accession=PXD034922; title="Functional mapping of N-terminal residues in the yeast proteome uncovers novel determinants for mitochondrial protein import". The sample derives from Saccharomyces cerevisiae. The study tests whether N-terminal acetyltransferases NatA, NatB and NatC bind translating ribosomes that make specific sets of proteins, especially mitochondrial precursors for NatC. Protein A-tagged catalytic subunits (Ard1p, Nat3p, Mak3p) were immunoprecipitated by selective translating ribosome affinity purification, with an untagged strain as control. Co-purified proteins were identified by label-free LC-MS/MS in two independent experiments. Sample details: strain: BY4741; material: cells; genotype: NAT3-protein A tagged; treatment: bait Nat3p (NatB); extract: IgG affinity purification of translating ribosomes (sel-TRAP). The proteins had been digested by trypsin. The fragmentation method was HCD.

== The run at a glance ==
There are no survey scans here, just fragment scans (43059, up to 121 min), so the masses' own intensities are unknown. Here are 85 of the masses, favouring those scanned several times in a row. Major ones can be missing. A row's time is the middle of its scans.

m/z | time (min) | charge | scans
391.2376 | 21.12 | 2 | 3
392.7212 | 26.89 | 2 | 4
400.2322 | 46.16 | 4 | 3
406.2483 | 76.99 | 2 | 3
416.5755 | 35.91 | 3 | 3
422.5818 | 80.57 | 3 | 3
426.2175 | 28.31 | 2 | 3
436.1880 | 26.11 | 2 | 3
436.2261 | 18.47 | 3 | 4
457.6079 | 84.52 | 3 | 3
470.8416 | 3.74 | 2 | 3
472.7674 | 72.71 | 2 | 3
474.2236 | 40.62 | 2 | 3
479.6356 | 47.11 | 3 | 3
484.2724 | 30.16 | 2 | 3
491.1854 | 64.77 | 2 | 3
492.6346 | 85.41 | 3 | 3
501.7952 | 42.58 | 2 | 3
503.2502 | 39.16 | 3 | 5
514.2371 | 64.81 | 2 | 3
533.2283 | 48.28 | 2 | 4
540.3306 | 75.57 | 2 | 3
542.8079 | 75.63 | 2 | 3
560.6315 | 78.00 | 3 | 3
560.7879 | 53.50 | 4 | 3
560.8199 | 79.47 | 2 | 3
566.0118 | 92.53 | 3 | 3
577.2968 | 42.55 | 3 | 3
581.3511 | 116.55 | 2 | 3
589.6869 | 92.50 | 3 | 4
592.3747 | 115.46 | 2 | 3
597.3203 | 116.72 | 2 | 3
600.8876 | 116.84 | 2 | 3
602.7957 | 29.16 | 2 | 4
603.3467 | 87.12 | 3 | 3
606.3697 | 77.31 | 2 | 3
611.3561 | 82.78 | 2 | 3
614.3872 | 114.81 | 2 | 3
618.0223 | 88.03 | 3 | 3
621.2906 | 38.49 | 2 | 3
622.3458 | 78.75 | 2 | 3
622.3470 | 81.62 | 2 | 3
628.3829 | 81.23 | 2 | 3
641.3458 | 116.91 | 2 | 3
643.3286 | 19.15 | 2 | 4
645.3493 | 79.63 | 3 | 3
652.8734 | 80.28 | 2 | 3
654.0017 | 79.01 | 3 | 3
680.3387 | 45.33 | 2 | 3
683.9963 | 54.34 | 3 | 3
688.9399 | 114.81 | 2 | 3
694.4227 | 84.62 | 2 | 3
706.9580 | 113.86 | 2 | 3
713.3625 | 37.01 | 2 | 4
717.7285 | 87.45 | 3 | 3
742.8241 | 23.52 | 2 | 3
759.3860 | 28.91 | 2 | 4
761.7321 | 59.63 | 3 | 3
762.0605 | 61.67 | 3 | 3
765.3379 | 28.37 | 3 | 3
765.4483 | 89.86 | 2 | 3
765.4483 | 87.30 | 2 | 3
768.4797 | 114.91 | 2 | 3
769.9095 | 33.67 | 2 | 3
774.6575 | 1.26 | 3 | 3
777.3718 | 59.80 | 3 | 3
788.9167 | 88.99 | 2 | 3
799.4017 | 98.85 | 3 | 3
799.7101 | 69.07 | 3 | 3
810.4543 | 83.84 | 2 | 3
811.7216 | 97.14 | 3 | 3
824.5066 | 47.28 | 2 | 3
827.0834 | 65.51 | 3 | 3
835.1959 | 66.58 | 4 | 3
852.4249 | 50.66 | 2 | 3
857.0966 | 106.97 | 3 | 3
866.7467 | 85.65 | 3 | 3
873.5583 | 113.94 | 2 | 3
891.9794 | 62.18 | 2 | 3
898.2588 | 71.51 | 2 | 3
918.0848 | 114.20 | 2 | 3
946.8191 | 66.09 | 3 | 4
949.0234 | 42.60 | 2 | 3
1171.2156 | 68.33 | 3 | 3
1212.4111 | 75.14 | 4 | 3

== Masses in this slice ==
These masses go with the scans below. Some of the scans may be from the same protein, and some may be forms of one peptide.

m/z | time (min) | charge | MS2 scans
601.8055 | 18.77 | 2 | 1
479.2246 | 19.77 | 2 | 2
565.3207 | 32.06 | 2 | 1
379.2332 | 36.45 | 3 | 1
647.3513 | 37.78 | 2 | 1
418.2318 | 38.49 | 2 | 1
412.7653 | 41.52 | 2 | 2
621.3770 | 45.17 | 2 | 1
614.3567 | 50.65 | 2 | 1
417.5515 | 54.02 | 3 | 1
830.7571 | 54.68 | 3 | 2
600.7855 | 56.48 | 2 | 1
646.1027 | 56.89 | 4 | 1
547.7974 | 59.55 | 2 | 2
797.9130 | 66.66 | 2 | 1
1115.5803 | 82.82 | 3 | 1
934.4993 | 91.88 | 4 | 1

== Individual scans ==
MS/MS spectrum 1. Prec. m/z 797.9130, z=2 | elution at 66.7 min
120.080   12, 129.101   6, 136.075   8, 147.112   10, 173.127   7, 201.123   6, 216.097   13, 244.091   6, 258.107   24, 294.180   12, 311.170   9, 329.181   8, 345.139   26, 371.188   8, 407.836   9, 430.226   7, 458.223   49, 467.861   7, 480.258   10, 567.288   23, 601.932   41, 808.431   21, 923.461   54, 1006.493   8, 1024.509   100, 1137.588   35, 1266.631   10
Marked peaks:
147.112  y1+ +K
294.180  y2+ +F
480.258  y3+ +W
567.288  y4+ +S
808.431  y7+ +GAL
923.461  y8+ +N[Deamidated]
1024.509  y9+ +T
1137.588  y10+ +I
1266.631  y11+ +E
201.123  b2+ +LS
329.181  b3+ +Q
458.223  b4+ +E
129.101  y1-H2O+
1006.493  y9-H2O+
311.170  b3-H2O+
173.127  a2+
430.226  a4+
216.097  SQ internal
244.091  N[Deamidated]GA internal
258.107  QE internal
345.139  SQE internal
371.188  QEI internal
120.080  imm(F)
Hits:
- LSQEITN[Deamidated]GALSWFK (prob. 99%)

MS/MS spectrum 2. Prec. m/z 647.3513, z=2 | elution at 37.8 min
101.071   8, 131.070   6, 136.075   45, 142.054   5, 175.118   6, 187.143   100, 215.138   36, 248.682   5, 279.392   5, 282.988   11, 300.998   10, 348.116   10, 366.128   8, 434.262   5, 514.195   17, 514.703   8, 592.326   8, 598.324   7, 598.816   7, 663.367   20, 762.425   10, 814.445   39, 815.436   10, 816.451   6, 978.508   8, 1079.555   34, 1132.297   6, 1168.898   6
Marked peaks:
434.262  y4+
592.326  y6+ +AS
663.367  y7+ +A
762.425  y8+ +V
978.508  y10+ +SE
1079.555  y11+ +T
215.138  b2+ +TI
187.143  a2+
Hits:
- TITSEVAASVTSK (prob. 99%)

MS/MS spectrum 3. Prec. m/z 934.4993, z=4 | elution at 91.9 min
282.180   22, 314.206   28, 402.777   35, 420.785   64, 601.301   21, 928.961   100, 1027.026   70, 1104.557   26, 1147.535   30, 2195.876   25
Marked peaks:
928.961  y17++
1027.026  y19++ +PV
1104.557  b10+
282.180  PLA internal
Hits:
- VADQIATYLEPLAALLPVPGDTPLDINKDEVTTNK (prob. 60%)

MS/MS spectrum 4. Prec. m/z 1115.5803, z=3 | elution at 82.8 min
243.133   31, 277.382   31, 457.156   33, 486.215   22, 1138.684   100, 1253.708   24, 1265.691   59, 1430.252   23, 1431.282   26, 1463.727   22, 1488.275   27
Marked peaks:
1138.684  y10+
1253.708  y11+ +D
1430.252  y26++
243.133  b2+ +IE
486.215  b5+ +GAD
Hits:
- IEGADSNELTSDIVEATFAKDPTLAINLLQR (prob. 60%)

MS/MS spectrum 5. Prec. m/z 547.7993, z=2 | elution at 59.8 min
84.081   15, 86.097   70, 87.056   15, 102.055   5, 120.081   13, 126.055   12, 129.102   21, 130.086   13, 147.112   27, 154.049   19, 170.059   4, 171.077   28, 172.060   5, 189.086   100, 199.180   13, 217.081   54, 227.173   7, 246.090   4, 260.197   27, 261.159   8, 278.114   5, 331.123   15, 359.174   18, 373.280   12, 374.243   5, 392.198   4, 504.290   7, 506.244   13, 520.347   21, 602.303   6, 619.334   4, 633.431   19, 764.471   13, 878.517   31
Marked peaks:
147.112  y1+ +K
260.197  y2+ +L
373.280  y3+ +I
520.347  y4+ +F
633.431  y5+ +L
764.471  y6+ +M
878.517  y7+ +N
217.081  b2+ +SE
331.123  b3+ +N
129.102  y1-H2O+
130.086  y1-NH3+
189.086  a2+
199.180  IL-CO internal
227.173  IL internal
246.090  NM internal
261.159  LF internal
359.174  NML internal
374.243  LFI internal
392.198  MLF internal
506.244  NMLF internal
84.081  imm(K-NH3)
86.097  imm(L/I)
87.056  imm(N)
102.055  imm(E)
120.081  imm(F)
Hits:
- SENMLFILK (prob. 99%)

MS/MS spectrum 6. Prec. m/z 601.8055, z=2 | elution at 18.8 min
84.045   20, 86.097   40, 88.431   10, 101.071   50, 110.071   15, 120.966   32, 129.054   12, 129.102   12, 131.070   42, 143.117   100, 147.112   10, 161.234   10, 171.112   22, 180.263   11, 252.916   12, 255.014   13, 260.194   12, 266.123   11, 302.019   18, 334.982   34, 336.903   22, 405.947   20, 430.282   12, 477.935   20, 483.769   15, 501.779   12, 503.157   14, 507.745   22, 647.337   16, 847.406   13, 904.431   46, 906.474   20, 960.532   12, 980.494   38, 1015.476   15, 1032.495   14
Marked peaks:
147.112  y1+ +K
260.194  y2+ +I
647.337  y6+
847.406  y8+ +AE
904.431  y9+ +G
1032.495  y10+ +Q
171.112  b2+ +GI
129.102  y1-H2O+
1015.476  y10-NH3+
507.745  y10-H2O++
143.117  a2+
84.045  imm(E-H2O)
86.097  imm(L/I)
101.071  imm(Q)
Hits:
- GIQGAENSGEIK (prob. 99%)

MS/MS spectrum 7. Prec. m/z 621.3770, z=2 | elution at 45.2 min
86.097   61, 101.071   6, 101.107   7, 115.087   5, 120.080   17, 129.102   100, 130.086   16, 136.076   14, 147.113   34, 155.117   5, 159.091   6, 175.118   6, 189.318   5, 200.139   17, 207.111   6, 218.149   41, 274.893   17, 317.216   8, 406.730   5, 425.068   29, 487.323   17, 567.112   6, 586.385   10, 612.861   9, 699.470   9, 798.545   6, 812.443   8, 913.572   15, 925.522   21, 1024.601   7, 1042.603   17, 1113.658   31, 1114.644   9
Marked peaks:
147.113  y1+ +K
218.149  y2+ +A
317.216  y3+ +V
487.323  y5+ +GL
586.385  y6+ +V
699.470  y7+ +L
798.545  y8+ +V
913.572  y9+ +D
1042.603  y10+ +E
1113.658  y11+ +A
200.139  b2+ +KA
812.443  b8+
406.730  b8++
925.522  b9+ +L
1024.601  b10+ +V
129.102  y1-H2O+
130.086  y1-NH3+
101.107  a1+
612.861  precursor-NH3++
86.097  imm(L/I)
Hits:
- KAEDVLVGLVAK (prob. 99%)

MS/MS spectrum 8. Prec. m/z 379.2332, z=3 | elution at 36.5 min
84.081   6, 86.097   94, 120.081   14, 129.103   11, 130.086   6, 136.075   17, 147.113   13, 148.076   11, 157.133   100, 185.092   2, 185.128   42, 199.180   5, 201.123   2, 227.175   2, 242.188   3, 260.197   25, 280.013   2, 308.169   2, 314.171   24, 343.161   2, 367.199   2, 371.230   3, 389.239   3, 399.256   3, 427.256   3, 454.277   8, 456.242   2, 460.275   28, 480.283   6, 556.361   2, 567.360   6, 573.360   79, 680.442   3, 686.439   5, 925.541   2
Marked peaks:
147.113  y1+ +K
260.197  y2+ +L
454.277  y4+ +GH
567.360  y5+ +I
680.442  y6+ +L
925.541  y9+ +SSA
456.242  b5+
129.103  y1-H2O+
130.086  y1-NH3+
242.188  y2-H2O+
367.199  b4-H2O+
308.169  IGH internal
343.161  PSSA internal
84.081  imm(K-NH3)
86.097  imm(L/I)
Hits:
- LPSSALIGHLK (prob. 99%)

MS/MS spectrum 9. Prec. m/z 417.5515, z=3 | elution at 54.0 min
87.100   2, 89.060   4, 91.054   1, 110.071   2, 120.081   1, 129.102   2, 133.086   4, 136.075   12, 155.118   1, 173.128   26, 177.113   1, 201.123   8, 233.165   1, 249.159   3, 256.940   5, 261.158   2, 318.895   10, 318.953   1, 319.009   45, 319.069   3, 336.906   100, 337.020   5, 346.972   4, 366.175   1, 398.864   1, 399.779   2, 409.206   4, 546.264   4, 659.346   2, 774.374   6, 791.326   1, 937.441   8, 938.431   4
Marked peaks:
409.206  y3+ +FDK
546.264  y4+ +H
659.346  y5+ +I
774.374  y6+ +D
937.441  y7+ +Y
201.123  b2+ +LS
129.102  y1-H2O+
173.128  a2+
366.175  DIH internal
110.071  imm(H)
120.081  imm(F)
136.075  imm(Y)
Hits:
- LSLYDIHFDK (prob. 99%)

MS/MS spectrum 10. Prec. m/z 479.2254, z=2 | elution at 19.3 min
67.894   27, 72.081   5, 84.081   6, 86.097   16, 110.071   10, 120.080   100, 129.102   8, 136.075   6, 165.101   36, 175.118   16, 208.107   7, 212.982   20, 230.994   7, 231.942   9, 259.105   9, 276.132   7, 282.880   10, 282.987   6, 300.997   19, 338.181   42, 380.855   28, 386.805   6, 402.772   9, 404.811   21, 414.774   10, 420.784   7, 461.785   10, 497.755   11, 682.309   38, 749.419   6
Marked peaks:
175.118  y1+ +R
338.181  y2+ +Y
682.309  y5+ +TQD
276.132  b2+ +FQ
259.105  b2-NH3+
120.080  imm(F)
136.075  imm(Y)
Hits:
- FQTQDYR (prob. 80%)

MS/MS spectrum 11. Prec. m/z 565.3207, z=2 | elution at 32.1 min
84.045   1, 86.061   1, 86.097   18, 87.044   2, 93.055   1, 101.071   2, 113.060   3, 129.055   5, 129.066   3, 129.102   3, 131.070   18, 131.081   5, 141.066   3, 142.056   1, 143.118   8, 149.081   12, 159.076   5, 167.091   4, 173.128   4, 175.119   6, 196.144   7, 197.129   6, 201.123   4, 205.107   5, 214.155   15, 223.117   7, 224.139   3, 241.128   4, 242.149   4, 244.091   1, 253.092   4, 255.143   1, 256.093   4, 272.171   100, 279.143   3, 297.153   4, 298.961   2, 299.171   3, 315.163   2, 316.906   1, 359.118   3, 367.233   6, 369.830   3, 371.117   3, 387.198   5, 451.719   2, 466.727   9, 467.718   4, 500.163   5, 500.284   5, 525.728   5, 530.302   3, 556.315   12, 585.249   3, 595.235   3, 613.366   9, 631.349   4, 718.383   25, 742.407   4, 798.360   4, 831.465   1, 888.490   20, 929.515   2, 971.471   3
Marked peaks:
175.119  y1+ +R
530.302  y4+ +QNI
631.349  y5+ +T
718.383  y6+ +S
831.465  y7+ +I
888.490  y8+ +G
242.149  b2+ +QI
299.171  b3+ +G
224.139  b2-H2O+
101.071  a1+
214.155  a2+
556.315  precursor-H2O++
84.045  imm(Q-NH3)
86.097  imm(L/I)
Hits:
- QIGISTQNIR (prob. 99%)

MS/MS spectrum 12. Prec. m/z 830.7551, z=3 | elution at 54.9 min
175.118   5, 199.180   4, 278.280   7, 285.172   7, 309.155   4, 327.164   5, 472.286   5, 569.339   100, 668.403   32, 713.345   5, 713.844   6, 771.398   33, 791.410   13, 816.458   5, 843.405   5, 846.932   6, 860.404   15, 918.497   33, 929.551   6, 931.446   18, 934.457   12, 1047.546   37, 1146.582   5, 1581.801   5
Marked peaks:
175.118  y1+ +R
472.286  y4+ +PSL
569.339  y5+ +P
285.172  y5++
668.403  y6+ +V
918.497  y8+ +SY
1047.546  y9+ +E
860.404  b7+
931.446  b8+ +A
771.398  y14-H2O++
713.345  b13-H2O++
713.844  b13-NH3++
309.155  PTQ-H2O internal
327.164  PTQ internal
Hits:
- EKENPYVAPTQSVESYVPPSLR (prob. 90%)

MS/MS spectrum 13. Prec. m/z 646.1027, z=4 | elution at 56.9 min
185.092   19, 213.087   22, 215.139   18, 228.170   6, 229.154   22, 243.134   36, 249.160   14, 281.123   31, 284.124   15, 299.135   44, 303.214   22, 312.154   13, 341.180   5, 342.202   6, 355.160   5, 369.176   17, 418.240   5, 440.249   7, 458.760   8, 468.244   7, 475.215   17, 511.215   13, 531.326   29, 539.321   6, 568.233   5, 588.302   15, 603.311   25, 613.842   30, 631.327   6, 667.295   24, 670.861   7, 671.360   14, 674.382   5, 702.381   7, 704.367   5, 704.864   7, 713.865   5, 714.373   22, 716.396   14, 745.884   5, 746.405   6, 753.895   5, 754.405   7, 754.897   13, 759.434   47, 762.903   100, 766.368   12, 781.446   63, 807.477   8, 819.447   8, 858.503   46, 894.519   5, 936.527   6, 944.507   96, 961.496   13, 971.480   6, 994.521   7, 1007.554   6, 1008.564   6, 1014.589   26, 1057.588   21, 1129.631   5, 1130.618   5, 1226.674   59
Marked peaks:
303.214  y2+ +RK
418.240  y3+ +D
531.326  y4+ +I
759.434  y6+ +ID
858.503  y7+ +V
1014.589  y9+ +GV
1129.631  y10+ +D
1226.674  y11+ +P
613.842  y11++
670.861  y12++ +N
714.373  y13++ +S
762.903  y14++ +P
819.447  y15++ +L
243.134  b2+ +IE
342.202  b3+ +V
781.446  b7+
944.507  b8+ +Y
1057.588  b9+ +L
753.895  y14-H2O++
215.139  a2+
185.092  PS internal
213.087  PD internal
228.170  VK internal
281.123  PSN-H2O internal
299.135  PSN internal
312.154  PDV internal
341.180  KPD internal
369.176  PDGV internal
440.249  VKPD internal
468.244  PDGVV internal
475.215  PDVY internal
511.215  PSNPD internal
568.233  PSNPDG internal
588.302  PDVYL internal
Hits:
- IEVKPDVYLPSNPDGVVIDIDRK (prob. 99%)

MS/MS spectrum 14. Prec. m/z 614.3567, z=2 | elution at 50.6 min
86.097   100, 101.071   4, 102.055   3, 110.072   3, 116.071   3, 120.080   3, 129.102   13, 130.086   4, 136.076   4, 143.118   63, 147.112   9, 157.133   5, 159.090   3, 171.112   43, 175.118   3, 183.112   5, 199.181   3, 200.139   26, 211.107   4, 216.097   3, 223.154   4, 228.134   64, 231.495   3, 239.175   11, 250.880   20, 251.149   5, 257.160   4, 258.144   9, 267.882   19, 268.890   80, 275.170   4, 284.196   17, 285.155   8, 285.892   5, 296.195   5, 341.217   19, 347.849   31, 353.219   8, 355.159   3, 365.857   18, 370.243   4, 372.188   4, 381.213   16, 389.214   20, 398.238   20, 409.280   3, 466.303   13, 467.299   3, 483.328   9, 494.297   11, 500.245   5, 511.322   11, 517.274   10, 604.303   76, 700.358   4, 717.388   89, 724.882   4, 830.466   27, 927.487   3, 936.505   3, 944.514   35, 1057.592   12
Marked peaks:
147.112  y1+ +K
275.170  y2+ +Q
389.214  y3+ +N
517.274  y4+ +Q
604.303  y5+ +S
717.388  y6+ +I
830.466  y7+ +I
944.514  y8+ +N
1057.592  y9+ +L
171.112  b2+ +GI
284.196  b3+ +L
398.238  b4+ +N
511.322  b5+ +I
129.102  y1-H2O+
130.086  y1-NH3+
257.160  y2-H2O+
258.144  y2-NH3+
372.188  y3-NH3+
500.245  y4-NH3+
700.358  y6-NH3+
927.487  y8-NH3+
381.213  b4-NH3+
494.297  b5-NH3+
936.505  b9-NH3+
143.118  a2+
370.243  a4+
483.328  a5+
200.139  LN-CO internal
216.097  SQ internal
228.134  LN internal
341.217  ILN internal
86.097  imm(L/I)
101.071  imm(Q)
Hits:
- GILNIISQNQK (prob. 99%)

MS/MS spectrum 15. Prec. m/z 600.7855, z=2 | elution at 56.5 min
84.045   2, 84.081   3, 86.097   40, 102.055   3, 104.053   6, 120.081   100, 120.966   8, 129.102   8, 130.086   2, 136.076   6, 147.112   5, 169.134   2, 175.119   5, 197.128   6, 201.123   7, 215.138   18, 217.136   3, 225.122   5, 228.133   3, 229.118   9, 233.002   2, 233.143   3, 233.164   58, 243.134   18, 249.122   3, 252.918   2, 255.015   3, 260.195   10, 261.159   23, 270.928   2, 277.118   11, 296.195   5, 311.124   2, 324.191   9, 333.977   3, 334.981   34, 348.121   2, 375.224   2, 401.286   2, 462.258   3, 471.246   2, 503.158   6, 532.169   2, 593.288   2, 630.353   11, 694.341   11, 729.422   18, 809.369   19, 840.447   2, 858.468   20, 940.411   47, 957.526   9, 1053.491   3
Marked peaks:
147.112  y1+ +K
260.195  y2+ +L
375.224  y3+ +D
462.258  y4+ +S
593.288  y5+ +M
694.341  y6+ +T
809.369  y7+ +D
940.411  y8+ +M
1053.491  y9+ +L
261.159  b2+ +FL
129.102  y1-H2O+
130.086  y1-NH3+
233.164  a2+
201.123  DL-CO internal
229.118  DL internal
348.121  MDT internal
84.081  imm(K-NH3)
86.097  imm(L/I)
104.053  imm(M)
120.081  imm(F)
Hits:
- FLMDTMSDLK (prob. 99%)

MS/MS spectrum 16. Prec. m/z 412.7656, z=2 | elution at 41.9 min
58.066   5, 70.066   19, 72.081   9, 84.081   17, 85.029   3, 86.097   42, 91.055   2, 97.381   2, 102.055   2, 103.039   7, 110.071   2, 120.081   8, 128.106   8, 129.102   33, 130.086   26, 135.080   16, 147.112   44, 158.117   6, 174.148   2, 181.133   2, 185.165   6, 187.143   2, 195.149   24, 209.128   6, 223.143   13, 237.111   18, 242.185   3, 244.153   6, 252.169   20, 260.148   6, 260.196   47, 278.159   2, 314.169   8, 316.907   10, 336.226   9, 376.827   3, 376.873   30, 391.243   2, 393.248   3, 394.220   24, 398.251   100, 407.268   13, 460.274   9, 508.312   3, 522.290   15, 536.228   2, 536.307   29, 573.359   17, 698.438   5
Marked peaks:
147.112  y1+ +K
260.196  y2+ +I
508.312  b5+
129.102  y1-H2O+
130.086  y1-NH3+
242.185  y2-H2O+
393.248  b4-H2O+
187.143  a2+
407.268  IPVP internal
70.066  imm(P)
72.081  imm(V)
84.081  imm(K-NH3)
86.097  imm(L/I)
Hits:
- TIPVPGIK (prob. 35%)

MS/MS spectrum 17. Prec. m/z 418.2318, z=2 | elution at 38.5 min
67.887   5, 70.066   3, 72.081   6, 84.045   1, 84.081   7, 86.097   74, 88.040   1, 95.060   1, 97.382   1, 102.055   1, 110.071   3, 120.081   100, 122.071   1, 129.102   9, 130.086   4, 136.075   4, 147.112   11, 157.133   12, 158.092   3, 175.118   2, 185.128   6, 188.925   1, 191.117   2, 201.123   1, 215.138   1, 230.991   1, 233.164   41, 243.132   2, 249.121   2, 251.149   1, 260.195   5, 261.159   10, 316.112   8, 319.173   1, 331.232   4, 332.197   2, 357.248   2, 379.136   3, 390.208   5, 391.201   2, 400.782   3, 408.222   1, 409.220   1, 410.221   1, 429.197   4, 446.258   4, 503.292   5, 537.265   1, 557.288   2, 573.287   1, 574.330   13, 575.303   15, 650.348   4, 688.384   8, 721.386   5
Marked peaks:
147.112  y1+ +K
260.195  y2+ +I
331.232  y3+ +A
446.258  y4+ +D
575.303  y5+ +E
688.384  y6+ +L
261.159  b2+ +FL
129.102  y1-H2O+
130.086  y1-NH3+
557.288  y5-H2O+
233.164  a2+
157.133  AI-CO internal
185.128  AI internal
215.138  LE-CO internal
243.132  LE internal
316.112  EDA internal
429.197  LEDA internal
84.045  imm(E-H2O)
84.081  imm(K-NH3)
86.097  imm(L/I)
88.040  imm(D)
102.055  imm(E)
120.081  imm(F)
Hits:
- FLEDAIK (prob. 99%)
Probably co-isolated: LFALASGR [z=2] - y1+ 175.118, y3+ 319.173, b3+ 332.197, y4+ 390.208, y5+ 503.292, y6+ 574.330

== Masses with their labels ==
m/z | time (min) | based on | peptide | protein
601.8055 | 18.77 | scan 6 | GIQGAENSGEIK | SGD1
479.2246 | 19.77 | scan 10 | FQTQDYR (uncertain) | THO2, if the peptide is right
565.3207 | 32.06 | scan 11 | QIGISTQNIR | STT4
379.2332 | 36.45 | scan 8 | LPSSALIGHLK | THO2
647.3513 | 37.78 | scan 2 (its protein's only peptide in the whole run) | TITSEVAASVTSK | TEX1 (rests on one peptide)
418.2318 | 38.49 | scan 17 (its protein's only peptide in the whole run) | FLEDAIK | DPB3 (rests on one peptide)
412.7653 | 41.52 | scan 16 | TIPVPGIK (only a guess) | UME1, if the peptide is right
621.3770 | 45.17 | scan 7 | KAEDVLVGLVAK | STT4
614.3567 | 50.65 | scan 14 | GILNIISQNQK | SGD1
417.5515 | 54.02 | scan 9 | LSLYDIHFDK | THO2
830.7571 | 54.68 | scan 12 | EKENPYVAPTQSVESYVPPSLR | SGD1
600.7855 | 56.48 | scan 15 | FLMDTMSDLK | SGD1
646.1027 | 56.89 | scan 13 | IEVKPDVYLPSNPDGVVIDIDRK | STT4
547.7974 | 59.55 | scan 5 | SENMLFILK | SGD1
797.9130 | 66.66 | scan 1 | LSQEITN[Deamidated]GALSWFK | STT4
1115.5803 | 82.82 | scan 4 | IEGADSNELTSDIVEATFAKDPTLAINLLQR (uncertain) | STT4, if the peptide is right
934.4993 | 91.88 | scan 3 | VADQIATYLEPLAALLPVPGDTPLDINKDEVTTNK (uncertain) | STT4, if the peptide is right

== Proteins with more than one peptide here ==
- Scans 1, 7, 11 and 13: 4 peptides of Phosphatidylinositol 4-kinase STT4 (STT4, P37297). These scans cover residues 1053-1062, 1266-1279, 1381-1392 and 1582-1604 of its 1900 residues. Scans 3 and 4 may belong here too.
- Scans 5, 6, 12, 14 and 15: 5 peptides of Suppressor of glycerol defect protein 1 (SGD1, Q06132). These scans cover residues 148-159, 298-319, 376-386, 528-537 and 839-847 of its 899 residues.
- Scans 8 and 9: 2 peptides of THO complex subunit 2 (THO2, P53552). These scans cover residues 951-960 and 1183-1193 of its 1597 residues. Scan 10 may belong here too.